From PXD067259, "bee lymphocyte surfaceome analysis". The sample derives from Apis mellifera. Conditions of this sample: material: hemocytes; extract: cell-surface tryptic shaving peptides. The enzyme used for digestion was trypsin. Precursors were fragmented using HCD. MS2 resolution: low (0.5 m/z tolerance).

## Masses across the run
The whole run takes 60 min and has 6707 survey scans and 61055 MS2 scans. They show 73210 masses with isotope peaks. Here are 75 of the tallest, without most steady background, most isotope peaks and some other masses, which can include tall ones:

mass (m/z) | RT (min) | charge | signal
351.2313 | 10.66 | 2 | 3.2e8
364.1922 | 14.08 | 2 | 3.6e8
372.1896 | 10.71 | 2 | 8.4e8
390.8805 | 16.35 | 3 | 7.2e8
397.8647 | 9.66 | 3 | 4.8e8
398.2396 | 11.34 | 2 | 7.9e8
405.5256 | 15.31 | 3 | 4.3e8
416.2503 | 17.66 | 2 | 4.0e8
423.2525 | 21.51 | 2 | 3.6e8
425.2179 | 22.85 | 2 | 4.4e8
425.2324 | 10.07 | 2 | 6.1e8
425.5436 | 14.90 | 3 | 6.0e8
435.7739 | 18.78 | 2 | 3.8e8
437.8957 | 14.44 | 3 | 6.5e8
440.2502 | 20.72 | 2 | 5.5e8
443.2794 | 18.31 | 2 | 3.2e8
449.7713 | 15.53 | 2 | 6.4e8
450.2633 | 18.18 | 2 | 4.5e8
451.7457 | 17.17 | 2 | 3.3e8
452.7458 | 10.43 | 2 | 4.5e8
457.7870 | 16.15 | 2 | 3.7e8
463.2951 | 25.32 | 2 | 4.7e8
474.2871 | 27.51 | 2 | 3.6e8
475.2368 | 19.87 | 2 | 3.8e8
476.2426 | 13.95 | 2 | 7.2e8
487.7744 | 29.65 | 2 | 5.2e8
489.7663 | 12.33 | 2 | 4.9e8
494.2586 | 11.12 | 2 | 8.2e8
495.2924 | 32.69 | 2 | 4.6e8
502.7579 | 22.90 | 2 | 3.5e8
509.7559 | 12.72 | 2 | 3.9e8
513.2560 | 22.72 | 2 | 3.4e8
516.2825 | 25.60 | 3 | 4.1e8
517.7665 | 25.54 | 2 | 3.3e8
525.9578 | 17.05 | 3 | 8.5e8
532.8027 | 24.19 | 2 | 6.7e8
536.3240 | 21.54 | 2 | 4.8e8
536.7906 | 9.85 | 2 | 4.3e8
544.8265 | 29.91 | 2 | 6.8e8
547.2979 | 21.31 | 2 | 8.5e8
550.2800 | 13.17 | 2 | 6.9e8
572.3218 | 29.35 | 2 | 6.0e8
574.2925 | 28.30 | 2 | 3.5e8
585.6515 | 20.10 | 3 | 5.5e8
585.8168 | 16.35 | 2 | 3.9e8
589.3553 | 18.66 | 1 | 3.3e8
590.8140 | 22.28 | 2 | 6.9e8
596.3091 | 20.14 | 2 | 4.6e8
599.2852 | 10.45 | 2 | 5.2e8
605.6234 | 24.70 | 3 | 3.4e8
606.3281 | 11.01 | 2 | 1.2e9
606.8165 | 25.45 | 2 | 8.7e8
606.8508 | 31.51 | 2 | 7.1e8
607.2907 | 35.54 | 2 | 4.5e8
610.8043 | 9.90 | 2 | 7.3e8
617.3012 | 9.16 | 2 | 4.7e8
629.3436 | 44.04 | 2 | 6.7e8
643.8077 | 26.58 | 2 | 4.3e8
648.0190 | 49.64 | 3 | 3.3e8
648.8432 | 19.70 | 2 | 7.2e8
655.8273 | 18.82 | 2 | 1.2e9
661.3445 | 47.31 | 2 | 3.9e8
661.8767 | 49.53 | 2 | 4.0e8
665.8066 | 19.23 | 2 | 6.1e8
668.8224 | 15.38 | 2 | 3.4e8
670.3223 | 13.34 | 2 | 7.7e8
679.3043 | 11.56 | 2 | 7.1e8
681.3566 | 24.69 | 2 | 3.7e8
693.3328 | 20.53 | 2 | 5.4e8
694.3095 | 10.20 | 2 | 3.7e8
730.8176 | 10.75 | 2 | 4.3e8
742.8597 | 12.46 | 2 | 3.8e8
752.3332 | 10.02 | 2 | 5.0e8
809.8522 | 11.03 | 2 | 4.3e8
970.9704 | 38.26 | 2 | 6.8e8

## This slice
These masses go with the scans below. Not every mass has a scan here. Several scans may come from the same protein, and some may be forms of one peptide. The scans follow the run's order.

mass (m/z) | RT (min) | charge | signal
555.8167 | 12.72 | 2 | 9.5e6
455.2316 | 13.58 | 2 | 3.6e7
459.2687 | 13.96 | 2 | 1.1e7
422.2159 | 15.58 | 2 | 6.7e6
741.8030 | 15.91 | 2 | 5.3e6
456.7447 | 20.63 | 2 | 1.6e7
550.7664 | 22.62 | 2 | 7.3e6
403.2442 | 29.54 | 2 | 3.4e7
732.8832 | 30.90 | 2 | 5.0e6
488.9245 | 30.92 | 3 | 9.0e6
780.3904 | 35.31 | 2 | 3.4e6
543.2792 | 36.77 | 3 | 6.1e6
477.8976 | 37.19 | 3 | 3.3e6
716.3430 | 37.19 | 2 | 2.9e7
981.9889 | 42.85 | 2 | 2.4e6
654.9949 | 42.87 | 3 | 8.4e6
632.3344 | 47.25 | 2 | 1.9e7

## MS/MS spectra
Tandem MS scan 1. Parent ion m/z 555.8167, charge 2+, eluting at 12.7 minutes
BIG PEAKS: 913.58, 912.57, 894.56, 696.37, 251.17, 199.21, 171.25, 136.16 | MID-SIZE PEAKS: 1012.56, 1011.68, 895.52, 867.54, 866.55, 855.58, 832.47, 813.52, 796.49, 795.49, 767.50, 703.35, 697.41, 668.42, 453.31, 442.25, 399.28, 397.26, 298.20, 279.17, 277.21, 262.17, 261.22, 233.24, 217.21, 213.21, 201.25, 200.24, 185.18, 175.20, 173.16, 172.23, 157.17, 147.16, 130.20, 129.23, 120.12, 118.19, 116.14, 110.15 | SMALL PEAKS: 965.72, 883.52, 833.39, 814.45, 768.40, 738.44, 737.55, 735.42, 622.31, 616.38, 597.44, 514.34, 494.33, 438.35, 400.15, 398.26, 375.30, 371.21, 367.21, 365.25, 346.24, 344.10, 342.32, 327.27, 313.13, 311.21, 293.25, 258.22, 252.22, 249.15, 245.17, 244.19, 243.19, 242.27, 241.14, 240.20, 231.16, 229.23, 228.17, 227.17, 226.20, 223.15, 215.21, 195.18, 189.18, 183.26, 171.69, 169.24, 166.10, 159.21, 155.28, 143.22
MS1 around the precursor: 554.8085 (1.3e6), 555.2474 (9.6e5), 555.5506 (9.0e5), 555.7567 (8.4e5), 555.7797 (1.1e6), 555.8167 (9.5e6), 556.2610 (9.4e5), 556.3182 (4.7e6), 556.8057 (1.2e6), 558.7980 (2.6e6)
Interpreted peaks: 118.19 is y1, 217.21 is y2, 346.24 is y3, 514.34 is y5, 855.58 is y8, 912.57 is y9, 1011.68 is y10, 199.21 is b2, 597.44 is b6, 894.56 is b9, 399.28 is y4-H2O, 171.25 is a2, 228.17 is a3, 866.55 is a9, 400.15 is y4-H2O isotope, 913.58 is y9 isotope, 1012.56 is y10 isotope
Ranking: {"VVGGQRPAEVV": "almost certain, 99%"}

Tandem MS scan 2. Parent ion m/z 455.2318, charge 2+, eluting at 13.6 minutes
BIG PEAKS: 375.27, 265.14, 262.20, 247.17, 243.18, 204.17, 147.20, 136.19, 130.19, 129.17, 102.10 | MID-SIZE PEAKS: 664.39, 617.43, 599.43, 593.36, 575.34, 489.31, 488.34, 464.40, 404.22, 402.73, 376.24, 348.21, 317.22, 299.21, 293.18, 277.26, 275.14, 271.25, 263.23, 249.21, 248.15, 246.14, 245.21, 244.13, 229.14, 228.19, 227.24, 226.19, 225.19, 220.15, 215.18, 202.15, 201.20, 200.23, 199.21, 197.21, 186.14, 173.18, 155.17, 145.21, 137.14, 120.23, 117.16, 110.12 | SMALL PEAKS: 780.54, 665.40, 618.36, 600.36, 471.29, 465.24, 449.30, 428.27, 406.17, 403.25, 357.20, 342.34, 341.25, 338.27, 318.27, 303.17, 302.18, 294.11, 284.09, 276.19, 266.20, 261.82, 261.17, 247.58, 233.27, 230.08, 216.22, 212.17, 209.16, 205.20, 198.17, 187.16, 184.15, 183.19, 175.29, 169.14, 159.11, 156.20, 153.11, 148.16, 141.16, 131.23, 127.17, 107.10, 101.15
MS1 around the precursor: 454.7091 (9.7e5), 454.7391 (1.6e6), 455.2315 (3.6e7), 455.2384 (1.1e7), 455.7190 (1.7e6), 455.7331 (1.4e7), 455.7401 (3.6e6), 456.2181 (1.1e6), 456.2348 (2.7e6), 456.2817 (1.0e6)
Interpreted peaks: 147.20 is y1, 262.20 is y2, 375.27 is y3, 488.34 is y4, 617.43 is y5, 780.54 is y6, 293.18 is b2, 129.17 is y1-H2O, 599.43 is y5-H2O, 275.14 is b2-H2O, 404.22 is b3-H2O, 102.10 is a1, 265.14 is a2, 136.19 is immonium Y, 376.24 is y3 isotope, 489.31 is y4 isotope, 618.36 is y5 isotope
Ranking: {"EYEIIDK": "almost certain, 99%"}

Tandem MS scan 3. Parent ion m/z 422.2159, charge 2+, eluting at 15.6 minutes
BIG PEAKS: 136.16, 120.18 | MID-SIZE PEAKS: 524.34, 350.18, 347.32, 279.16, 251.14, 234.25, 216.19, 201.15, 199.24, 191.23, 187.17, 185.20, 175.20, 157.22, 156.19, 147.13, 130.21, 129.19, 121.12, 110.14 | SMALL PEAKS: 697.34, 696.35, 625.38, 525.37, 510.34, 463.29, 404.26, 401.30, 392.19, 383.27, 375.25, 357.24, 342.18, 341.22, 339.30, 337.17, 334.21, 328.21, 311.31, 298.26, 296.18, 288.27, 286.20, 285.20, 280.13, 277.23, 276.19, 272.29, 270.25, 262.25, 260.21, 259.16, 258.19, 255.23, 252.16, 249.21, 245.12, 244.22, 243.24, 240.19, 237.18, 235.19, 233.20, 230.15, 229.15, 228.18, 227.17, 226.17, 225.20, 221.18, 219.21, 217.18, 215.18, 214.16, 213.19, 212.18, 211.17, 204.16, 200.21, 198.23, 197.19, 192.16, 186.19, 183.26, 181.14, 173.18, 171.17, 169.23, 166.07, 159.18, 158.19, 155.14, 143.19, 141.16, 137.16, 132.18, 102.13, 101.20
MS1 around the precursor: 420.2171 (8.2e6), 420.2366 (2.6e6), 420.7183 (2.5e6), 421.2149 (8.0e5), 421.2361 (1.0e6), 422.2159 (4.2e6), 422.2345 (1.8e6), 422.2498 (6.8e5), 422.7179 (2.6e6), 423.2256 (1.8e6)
Interpreted peaks: 147.13 is y1, 234.25 is y2, 347.32 is y3, 510.34 is y4, 625.38 is y5, 696.35 is y6, 219.21 is b2, 334.21 is b3, 129.19 is y1-H2O, 201.15 is b2-H2O, 191.23 is a2, 136.16 is immonium Y
Ranking: {"FADYLSK": "highly likely, 85%"}

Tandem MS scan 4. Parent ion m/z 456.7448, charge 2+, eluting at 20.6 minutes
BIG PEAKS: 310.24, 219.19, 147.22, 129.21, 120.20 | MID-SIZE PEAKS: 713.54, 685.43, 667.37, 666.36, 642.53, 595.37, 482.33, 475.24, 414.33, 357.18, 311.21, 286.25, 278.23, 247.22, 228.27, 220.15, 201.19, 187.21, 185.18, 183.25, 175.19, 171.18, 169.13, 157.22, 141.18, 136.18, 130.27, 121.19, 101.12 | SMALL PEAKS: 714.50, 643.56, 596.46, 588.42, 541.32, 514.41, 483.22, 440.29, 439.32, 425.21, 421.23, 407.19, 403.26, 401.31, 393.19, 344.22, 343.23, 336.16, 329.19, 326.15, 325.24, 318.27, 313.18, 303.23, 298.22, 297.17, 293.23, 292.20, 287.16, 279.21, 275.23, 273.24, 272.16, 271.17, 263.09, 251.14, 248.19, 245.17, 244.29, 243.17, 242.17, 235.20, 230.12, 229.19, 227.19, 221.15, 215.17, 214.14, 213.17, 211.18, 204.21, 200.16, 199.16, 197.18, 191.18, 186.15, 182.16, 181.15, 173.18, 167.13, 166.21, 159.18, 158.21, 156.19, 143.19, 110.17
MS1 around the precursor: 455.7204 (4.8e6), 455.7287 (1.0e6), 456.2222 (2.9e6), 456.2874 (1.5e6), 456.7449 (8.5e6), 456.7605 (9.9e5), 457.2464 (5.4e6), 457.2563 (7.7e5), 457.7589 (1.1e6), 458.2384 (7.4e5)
Interpreted peaks: 147.22 is y1, 310.24 is y2, 425.21 is y3, 482.33 is y4, 595.37 is y5, 666.36 is y6, 247.22 is b2, 318.27 is b3, 129.21 is y1-H2O, 219.19 is a2, 136.18 is immonium Y, 483.22 is y4 isotope, 596.46 is y5 isotope, 667.37 is y6 isotope
Ranking: {"FVAIGDYK": "almost certain, 99%"}

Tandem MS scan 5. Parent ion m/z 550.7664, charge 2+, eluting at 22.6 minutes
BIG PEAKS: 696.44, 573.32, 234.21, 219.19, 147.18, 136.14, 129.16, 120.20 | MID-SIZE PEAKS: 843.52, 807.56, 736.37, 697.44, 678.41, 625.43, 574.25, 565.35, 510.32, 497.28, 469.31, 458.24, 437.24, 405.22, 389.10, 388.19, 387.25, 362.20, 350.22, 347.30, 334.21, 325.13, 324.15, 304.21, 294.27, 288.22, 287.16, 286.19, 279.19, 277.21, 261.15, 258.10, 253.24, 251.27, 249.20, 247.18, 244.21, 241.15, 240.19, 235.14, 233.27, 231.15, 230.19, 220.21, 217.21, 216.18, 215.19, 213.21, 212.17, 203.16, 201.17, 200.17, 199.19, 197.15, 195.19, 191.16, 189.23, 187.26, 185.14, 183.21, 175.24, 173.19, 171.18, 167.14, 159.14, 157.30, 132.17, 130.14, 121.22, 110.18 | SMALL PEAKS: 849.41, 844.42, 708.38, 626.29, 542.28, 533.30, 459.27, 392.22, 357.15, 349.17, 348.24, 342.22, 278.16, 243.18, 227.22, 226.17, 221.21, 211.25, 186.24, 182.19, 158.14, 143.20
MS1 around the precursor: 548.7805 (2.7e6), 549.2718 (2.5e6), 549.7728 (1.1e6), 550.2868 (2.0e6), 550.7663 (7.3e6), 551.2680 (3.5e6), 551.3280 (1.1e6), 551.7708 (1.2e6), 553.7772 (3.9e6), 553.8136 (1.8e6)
Compared with scan 3, the neutral mass is about 257.10 Da heavier. Shared peaks include that scan's y1, y2, y3, y4, y5 and y6.
Interpreted peaks: 147.18 is y1, 234.21 is y2, 347.30 is y3, 510.32 is y4, 625.43 is y5, 696.44 is y6, 843.52 is y7, 258.10 is b2, 405.22 is b3, 129.16 is y1-H2O, 216.18 is y2-H2O, 678.41 is y6-H2O, 240.19 is b2-H2O, 387.25 is b3-H2O, 388.19 is b3-NH3, 458.24 is b4-H2O, 573.32 is b5-H2O, 736.37 is b6-H2O, 849.41 is b7-H2O, 230.19 is a2, 120.20 is immonium F, 136.14 is immonium Y, 626.29 is y5 isotope, 697.44 is y6 isotope, 844.42 is y7 isotope
Ranking: {"QEFADYLSK": "almost certain, 99%"}

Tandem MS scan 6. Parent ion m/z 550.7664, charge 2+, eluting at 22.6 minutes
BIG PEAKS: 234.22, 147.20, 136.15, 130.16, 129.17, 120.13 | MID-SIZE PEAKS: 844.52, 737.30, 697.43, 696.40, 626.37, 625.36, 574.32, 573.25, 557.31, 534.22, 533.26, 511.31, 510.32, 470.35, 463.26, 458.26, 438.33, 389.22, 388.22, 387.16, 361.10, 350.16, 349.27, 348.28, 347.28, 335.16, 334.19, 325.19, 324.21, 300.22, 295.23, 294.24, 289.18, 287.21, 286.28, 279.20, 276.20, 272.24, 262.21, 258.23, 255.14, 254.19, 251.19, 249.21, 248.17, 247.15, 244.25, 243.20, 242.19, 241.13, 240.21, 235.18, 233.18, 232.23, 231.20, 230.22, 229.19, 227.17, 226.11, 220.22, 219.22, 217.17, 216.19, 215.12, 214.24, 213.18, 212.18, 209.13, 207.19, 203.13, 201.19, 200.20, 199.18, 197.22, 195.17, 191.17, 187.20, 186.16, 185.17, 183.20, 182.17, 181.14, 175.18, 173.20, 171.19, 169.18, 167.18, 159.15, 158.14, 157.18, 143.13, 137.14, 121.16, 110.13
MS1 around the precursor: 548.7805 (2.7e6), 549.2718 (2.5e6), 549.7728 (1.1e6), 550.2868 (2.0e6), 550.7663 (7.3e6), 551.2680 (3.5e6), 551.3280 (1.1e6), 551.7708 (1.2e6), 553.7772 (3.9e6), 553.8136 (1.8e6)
The same precursor as scan 5 and at about the same time. Shared peaks include scan 5's b2, y1, y2, y3, y4, y5 and y6.
Interpreted peaks: 147.20 is y1, 234.22 is y2, 347.28 is y3, 510.32 is y4, 625.36 is y5, 696.40 is y6, 258.23 is b2, 129.17 is y1-H2O, 387.16 is b3-H2O, 388.22 is b3-NH3, 458.26 is b4-H2O, 573.25 is b5-H2O, 737.30 is b6-NH3, 120.13 is immonium F, 136.15 is immonium Y
Ranking: {"QEFADYLSK": "almost certain, 99%"}

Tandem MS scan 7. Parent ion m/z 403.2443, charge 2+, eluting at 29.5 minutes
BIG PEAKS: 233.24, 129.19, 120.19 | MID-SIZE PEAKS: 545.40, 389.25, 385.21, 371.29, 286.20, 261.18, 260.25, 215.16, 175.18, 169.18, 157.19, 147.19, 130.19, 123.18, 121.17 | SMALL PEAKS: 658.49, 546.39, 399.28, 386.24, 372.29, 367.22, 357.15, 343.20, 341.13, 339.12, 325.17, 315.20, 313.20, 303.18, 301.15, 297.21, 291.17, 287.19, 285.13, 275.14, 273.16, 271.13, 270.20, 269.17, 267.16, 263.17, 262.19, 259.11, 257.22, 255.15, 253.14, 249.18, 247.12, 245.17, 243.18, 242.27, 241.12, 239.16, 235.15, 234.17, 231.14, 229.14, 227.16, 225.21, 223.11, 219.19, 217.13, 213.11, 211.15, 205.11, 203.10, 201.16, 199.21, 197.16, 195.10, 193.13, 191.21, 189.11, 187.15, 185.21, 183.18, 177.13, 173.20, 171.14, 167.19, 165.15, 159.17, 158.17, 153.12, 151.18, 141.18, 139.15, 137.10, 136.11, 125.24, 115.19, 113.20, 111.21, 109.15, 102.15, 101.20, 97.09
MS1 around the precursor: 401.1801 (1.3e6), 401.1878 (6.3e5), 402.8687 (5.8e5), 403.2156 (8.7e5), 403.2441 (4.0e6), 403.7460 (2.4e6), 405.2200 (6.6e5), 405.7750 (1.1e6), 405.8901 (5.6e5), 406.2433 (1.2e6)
Interpreted peaks: 147.19 is y1, 260.25 is y2, 389.25 is y3, 545.40 is y5, 658.49 is y6, 129.19 is y1-H2O, 371.29 is y3-H2O, 399.28 is b4-H2O, 233.24 is a2
Ranking: {"FLGVELK": "more likely than not, 70%"}

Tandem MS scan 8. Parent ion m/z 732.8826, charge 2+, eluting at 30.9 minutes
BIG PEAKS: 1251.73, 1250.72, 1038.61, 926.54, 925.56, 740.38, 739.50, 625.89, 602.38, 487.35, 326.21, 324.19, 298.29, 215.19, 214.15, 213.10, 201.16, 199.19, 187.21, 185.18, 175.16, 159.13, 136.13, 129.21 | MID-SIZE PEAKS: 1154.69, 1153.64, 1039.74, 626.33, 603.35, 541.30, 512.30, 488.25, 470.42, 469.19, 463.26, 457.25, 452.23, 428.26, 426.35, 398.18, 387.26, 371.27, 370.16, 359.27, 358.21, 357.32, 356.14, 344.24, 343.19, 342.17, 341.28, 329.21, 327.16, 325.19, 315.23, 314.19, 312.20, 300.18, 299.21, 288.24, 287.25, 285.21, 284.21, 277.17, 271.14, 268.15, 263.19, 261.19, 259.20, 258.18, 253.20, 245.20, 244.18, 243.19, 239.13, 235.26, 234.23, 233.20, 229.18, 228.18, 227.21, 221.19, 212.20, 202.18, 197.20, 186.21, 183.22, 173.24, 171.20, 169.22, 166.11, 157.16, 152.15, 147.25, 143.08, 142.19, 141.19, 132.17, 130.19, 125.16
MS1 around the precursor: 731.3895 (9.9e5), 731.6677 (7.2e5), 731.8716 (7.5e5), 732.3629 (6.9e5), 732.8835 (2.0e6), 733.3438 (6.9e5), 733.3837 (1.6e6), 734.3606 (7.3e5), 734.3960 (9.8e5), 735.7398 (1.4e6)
Interpreted peaks: 175.16 is y1, 288.24 is y2, 359.27 is y3, 487.35 is y4, 602.38 is y5, 739.50 is y6, 925.56 is y7, 463.26 is y7²⁺, 1038.61 is y8, 1153.64 is y9, 1250.72 is y10, 625.89 is y10²⁺, 215.19 is b2, 312.20 is b3, 157.16 is y1-H2O, 341.28 is y3-H2O, 197.20 is b2-H2O, 187.21 is a2, 284.21 is a3, 159.13 is immonium W, 488.25 is y4 isotope, 603.35 is y5 isotope, 740.38 is y6 isotope, 926.54 is y7 isotope, 1039.74 is y8 isotope, 1154.69 is y9 isotope, 1251.73 is y10 isotope
Ranking: {"LTPDLWHDQALR": "almost certain, 99%"}

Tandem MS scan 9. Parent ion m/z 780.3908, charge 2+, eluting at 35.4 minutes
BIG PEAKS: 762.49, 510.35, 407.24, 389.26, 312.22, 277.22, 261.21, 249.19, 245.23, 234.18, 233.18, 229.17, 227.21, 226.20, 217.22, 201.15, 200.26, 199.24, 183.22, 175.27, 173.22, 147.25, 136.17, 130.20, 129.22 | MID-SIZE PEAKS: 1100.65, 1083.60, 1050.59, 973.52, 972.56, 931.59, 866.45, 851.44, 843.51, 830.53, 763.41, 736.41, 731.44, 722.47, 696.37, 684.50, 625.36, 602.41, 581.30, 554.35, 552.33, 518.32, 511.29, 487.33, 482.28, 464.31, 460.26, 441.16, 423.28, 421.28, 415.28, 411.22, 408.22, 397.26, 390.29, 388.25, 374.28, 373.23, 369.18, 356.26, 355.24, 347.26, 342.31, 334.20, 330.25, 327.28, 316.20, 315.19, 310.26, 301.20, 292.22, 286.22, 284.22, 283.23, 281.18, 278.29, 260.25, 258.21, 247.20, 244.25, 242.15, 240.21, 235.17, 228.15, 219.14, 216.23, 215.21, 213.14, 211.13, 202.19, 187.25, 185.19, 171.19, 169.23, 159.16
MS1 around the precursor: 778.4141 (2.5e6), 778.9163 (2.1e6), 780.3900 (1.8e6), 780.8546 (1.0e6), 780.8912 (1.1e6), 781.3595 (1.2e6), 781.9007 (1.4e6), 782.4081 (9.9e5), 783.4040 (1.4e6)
Against scan 5, the neutral mass is about 459.25 Da heavier. The peaks in common include scan 5's y1, y2, y3, y4, y5, y6 and y7.
Interpreted peaks: 147.25 is y1, 234.18 is y2, 347.26 is y3, 510.35 is y4, 625.36 is y5, 696.37 is y6, 843.51 is y7, 972.56 is y8, 1100.65 is y9, 460.26 is b4, 1050.59 is b9, 129.22 is y1-H2O, 217.22 is y2-NH3, 183.22 is b2-NH3, 136.17 is immonium Y
Ranking: {"KAPYQEFADYLSK": "almost certain, 99%"}

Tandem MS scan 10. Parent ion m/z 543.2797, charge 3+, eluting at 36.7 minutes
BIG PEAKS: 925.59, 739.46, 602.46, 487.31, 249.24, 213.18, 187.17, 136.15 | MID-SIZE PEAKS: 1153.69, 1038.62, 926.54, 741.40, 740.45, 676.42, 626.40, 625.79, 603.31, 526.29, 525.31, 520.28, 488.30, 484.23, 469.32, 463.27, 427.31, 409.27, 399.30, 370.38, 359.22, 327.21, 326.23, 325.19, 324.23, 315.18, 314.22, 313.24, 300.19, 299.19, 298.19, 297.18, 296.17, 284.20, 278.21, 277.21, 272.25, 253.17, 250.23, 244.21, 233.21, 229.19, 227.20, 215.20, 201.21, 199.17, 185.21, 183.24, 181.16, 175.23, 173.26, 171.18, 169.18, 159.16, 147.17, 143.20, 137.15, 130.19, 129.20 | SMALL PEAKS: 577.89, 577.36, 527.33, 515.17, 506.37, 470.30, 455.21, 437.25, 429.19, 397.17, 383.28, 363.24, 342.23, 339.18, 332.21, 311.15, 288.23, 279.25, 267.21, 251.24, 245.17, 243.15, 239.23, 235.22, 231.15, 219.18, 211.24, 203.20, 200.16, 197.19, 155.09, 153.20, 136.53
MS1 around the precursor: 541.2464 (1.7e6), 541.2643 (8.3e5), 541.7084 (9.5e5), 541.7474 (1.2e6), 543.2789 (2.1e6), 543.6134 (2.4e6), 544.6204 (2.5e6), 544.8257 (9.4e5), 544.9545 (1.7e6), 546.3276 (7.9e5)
Compared with scan 8, the neutral mass is about 163.07 Da heavier. Shared peaks include that scan's y2, y4, y5, y6, y7, y7²⁺, y8 and y9.
Interpreted peaks: 175.23 is y1, 288.23 is y2, 487.31 is y4, 602.46 is y5, 739.46 is y6, 370.38 is y6²⁺, 925.59 is y7, 463.27 is y7²⁺, 1038.62 is y8, 1153.69 is y9, 577.36 is y9²⁺, 676.42 is y11²⁺, 277.21 is b2, 249.24 is a2, 136.15 is immonium Y, 159.16 is immonium W, 488.30 is y4 isotope, 603.31 is y5 isotope, 740.45 is y6 isotope, 926.54 is y7 isotope
Ranking: {"YLTPDLWHDQALR": "almost certain, 99%"}

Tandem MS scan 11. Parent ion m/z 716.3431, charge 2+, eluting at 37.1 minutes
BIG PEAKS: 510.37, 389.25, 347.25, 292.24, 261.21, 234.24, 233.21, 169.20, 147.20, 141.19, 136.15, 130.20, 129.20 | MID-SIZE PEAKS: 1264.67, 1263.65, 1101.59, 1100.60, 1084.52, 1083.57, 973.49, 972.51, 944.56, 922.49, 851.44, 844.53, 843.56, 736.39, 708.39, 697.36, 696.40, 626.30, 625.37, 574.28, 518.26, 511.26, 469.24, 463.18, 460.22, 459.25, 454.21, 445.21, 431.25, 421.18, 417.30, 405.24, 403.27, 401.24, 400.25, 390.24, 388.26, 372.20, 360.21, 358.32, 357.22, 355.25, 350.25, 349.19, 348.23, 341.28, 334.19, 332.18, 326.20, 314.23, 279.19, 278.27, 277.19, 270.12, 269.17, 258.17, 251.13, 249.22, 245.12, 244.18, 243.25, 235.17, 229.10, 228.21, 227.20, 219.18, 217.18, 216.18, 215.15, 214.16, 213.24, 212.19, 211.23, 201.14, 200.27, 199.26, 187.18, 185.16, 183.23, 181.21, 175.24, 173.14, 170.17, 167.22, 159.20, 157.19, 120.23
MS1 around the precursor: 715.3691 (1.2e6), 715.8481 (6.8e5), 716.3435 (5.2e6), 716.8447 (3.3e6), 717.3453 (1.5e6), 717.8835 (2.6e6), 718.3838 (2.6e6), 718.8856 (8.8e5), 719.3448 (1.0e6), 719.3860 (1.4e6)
Against scan 9, the neutral mass is about 128.10 Da lighter. Shared peaks include that scan's y2, y3, y4, y5, y6, y7, y8 and y9. Moved by the same mass: scan 9's b4 to 332.18 (b3 here), b9 to 922.49 (b8 here).
Interpreted peaks: 147.20 is y1, 234.24 is y2, 347.25 is y3, 510.37 is y4, 625.37 is y5, 696.40 is y6, 843.56 is y7, 972.51 is y8, 1100.60 is y9, 1263.65 is y10, 169.20 is b2, 332.18 is b3, 460.22 is b4, 736.39 is b6, 922.49 is b8, 129.20 is y1-H2O, 216.18 is y2-H2O, 1083.57 is y9-NH3, 314.23 is b3-H2O, 141.19 is a2, 120.23 is immonium F, 136.15 is immonium Y, 511.26 is y4 isotope, 697.36 is y6 isotope, 844.53 is y7 isotope, 973.49 is y8 isotope, 1084.52 is y9-NH3 isotope, 1101.59 is y9 isotope, 1264.67 is y10 isotope
Ranking: {"APYQEFADYLSK": "almost certain, 99%"}

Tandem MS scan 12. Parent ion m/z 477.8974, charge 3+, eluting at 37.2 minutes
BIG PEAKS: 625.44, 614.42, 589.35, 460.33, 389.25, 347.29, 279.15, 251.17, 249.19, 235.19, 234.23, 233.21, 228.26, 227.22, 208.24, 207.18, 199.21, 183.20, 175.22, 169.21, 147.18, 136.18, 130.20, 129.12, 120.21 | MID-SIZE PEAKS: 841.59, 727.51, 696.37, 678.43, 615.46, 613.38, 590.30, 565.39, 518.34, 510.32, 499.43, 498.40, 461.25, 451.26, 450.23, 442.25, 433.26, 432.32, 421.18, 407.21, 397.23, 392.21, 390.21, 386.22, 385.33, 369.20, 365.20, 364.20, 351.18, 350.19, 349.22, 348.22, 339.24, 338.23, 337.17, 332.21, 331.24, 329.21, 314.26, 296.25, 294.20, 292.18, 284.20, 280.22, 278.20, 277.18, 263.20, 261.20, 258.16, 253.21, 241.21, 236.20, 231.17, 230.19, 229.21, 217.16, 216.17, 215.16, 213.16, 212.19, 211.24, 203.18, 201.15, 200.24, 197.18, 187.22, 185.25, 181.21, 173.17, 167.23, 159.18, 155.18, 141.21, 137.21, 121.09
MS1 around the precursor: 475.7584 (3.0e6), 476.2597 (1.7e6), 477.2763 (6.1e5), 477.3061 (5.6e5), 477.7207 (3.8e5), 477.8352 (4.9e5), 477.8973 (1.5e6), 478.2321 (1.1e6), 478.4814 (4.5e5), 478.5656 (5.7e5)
Same neutral mass as scan 11, in a different charge state and at about the same time. Recurring here: that scan's b3, b4, y1, y2, y3, y4, y5 and y6.
Interpreted peaks: 147.18 is y1, 234.23 is y2, 347.29 is y3, 510.32 is y4, 625.44 is y5, 696.37 is y6, 169.21 is b2, 332.21 is b3, 460.33 is b4, 589.35 is b5, 129.12 is y1-H2O, 216.17 is y2-H2O, 314.26 is b3-H2O, 442.25 is b4-H2O, 141.21 is a2, 120.21 is immonium F, 136.18 is immonium Y, 461.25 is b4 isotope, 590.30 is b5 isotope
Ranking: {"APYQEFADYLSK": "almost certain, 99%"}

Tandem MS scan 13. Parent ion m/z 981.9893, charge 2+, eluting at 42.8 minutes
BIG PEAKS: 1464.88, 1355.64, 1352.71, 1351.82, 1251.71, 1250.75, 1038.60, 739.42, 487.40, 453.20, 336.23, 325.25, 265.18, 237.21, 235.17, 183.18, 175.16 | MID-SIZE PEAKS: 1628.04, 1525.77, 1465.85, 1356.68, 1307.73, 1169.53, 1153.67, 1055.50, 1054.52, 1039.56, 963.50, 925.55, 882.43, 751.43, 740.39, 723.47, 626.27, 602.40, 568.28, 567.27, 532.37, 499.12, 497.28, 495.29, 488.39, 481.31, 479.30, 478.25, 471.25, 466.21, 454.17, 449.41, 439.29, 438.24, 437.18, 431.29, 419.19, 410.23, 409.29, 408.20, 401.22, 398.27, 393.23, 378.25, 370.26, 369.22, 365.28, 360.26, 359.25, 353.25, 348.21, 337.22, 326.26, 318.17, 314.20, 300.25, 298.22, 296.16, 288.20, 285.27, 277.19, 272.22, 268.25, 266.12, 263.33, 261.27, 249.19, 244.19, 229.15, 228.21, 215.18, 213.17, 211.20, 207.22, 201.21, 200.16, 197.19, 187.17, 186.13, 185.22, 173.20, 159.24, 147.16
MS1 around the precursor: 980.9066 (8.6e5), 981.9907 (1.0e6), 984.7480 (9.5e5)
Relative to scan 10, this peptide measures about 335.15 Da heavier. The peaks in common include that scan's y1, y2, y4, y5, y6, y8 and y9.
Interpreted peaks: 175.16 is y1, 288.20 is y2, 359.25 is y3, 487.40 is y4, 602.40 is y5, 739.42 is y6, 1038.60 is y8, 1153.67 is y9, 1250.75 is y10, 1351.82 is y11, 1464.88 is y12, 1628.04 is y13, 265.18 is b2, 336.23 is b3, 318.17 is b3-H2O, 481.31 is b4-H2O, 237.21 is a2, 471.25 is a4, 925.55 is y7 or b8, 159.24 is immonium W, 488.39 is y4 isotope, 740.39 is y6 isotope, 1039.56 is y8 isotope, 1251.71 is y10 isotope, 1352.71 is y11 isotope, 1465.85 is y12 isotope
Ranking: {"TYAYLTPDLWHDQALR": "almost certain, 99%"}

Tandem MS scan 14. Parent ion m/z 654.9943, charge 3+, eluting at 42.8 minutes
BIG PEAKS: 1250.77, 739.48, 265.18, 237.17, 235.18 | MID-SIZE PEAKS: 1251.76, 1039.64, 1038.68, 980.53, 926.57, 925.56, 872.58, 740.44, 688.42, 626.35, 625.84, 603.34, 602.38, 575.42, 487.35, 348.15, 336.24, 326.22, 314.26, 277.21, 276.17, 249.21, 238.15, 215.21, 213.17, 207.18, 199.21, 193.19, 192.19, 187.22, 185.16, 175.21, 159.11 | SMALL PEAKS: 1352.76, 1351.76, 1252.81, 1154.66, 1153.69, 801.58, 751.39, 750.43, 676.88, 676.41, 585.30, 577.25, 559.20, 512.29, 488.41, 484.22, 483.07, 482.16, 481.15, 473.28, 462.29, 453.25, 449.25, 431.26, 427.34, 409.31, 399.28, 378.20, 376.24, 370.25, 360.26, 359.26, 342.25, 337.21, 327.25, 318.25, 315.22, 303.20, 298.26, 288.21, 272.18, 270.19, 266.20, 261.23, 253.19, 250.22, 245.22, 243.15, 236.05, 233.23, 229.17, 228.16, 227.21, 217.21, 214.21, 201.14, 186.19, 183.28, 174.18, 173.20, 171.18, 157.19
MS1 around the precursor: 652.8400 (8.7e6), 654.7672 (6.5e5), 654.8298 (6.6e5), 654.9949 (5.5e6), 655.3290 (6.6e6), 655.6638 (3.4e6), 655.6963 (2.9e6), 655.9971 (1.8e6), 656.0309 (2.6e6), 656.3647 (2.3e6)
Same neutral mass as scan 13, at another charge and at about the same time. The peaks in common include scan 13's y2, y3, y4, y5, y6, y9, y10 and y11.
Interpreted peaks: 175.21 is y1, 288.21 is y2, 359.26 is y3, 487.35 is y4, 602.38 is y5, 739.48 is y6, 1153.69 is y9, 1250.77 is y10, 625.84 is y10²⁺, 1351.76 is y11, 676.41 is y11²⁺, 265.18 is b2, 336.24 is b3, 157.19 is y1-H2O, 342.25 is y3-NH3, 318.25 is b3-H2O, 237.17 is a2, 925.56 is y7 or b8, 1038.68 is y8 or b9, 159.11 is immonium W, 488.41 is y4 isotope, 603.34 is y5 isotope, 740.44 is y6 isotope, 1154.66 is y9 isotope, 1251.76 is y10 isotope, 1352.76 is y11 isotope
Ranking: {"TYAYLTPDLWHDQALR": "almost certain, 99%"}

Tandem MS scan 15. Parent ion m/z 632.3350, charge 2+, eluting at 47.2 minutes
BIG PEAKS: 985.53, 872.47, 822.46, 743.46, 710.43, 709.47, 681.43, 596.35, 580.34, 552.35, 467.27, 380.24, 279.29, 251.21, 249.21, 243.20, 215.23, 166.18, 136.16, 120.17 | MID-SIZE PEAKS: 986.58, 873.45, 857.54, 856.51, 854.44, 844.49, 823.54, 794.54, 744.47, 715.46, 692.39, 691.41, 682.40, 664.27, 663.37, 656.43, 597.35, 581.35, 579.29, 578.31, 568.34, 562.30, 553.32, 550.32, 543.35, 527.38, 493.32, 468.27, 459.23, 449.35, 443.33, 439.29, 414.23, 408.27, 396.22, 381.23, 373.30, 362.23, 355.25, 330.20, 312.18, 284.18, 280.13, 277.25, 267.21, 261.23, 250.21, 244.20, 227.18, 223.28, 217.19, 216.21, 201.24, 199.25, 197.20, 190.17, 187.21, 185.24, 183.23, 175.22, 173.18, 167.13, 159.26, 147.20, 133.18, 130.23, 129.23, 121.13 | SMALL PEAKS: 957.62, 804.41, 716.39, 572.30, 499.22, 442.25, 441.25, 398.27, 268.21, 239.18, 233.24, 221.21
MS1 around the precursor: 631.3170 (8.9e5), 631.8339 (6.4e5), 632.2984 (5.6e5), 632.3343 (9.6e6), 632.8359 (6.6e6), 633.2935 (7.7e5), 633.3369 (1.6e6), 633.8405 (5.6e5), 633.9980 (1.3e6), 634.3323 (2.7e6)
Interpreted peaks: 166.18 is y1, 279.29 is y2, 243.20 is b2, 330.20 is b3, 443.33 is b4, 572.30 is b5, 709.47 is b6, 822.46 is b7, 985.53 is b8, 261.23 is y2-H2O, 312.18 is b3-H2O, 691.41 is b6-H2O, 804.41 is b7-H2O, 215.23 is a2, 681.43 is a6, 794.54 is a7, 957.62 is a8, 120.17 is immonium F, 136.16 is immonium Y, 710.43 is b6 isotope, 823.54 is b7 isotope, 986.58 is b8 isotope
Ranking: {"IESLEHIYLF": "almost certain, 99%"}

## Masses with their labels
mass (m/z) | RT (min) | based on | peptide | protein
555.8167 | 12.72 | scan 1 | VVGGQRPAEVV | Small ribosomal subunit protein uS5 (A0A7M7R3A6)
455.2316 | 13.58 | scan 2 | EYEIIDK | Small ribosomal subunit protein uS5 (A0A7M7R3A6)
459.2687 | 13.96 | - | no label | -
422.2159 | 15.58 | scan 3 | FADYLSK | Small ribosomal subunit protein uS5 (A0A7M7R3A6)
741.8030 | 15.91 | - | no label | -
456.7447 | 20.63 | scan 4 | FVAIGDYK | Small ribosomal subunit protein uS5 (A0A7M7R3A6)
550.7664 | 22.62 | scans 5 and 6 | QEFADYLSK | Small ribosomal subunit protein uS5 (A0A7M7R3A6)
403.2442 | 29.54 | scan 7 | FLGVELK (uncertain) | Small ribosomal subunit protein uS5 (A0A7M7R3A6), if the peptide is right
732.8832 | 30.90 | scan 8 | LTPDLWHDQALR | Small ribosomal subunit protein uS5 (A0A7M7R3A6)
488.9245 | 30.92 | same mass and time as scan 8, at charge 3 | LTPDLWHDQALR | Small ribosomal subunit protein uS5 (A0A7M7R3A6)
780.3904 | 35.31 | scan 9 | KAPYQEFADYLSK | Small ribosomal subunit protein uS5 (A0A7M7R3A6)
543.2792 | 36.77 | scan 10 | YLTPDLWHDQALR | Small ribosomal subunit protein uS5 (A0A7M7R3A6)
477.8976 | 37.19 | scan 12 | APYQEFADYLSK | Small ribosomal subunit protein uS5 (A0A7M7R3A6)
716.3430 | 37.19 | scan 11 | APYQEFADYLSK | Small ribosomal subunit protein uS5 (A0A7M7R3A6)
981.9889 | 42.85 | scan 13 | TYAYLTPDLWHDQALR | Small ribosomal subunit protein uS5 (A0A7M7R3A6)
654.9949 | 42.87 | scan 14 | TYAYLTPDLWHDQALR | Small ribosomal subunit protein uS5 (A0A7M7R3A6)
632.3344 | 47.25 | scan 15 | IESLEHIYLF | Small ribosomal subunit protein uS5 (A0A7M7R3A6)

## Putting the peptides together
- Scans 1, 2, 3, 4, 5, 6, 8, 9, 10, 11, 12, 13, 14 and 15: 11 peptides of Small ribosomal subunit protein uS5 (409326, A0A7M7R3A6). These scans cover residues 66-75, 81-87, 118-125, 238-266 and 270-280 of its 280 residues. Scan 7 may belong here too.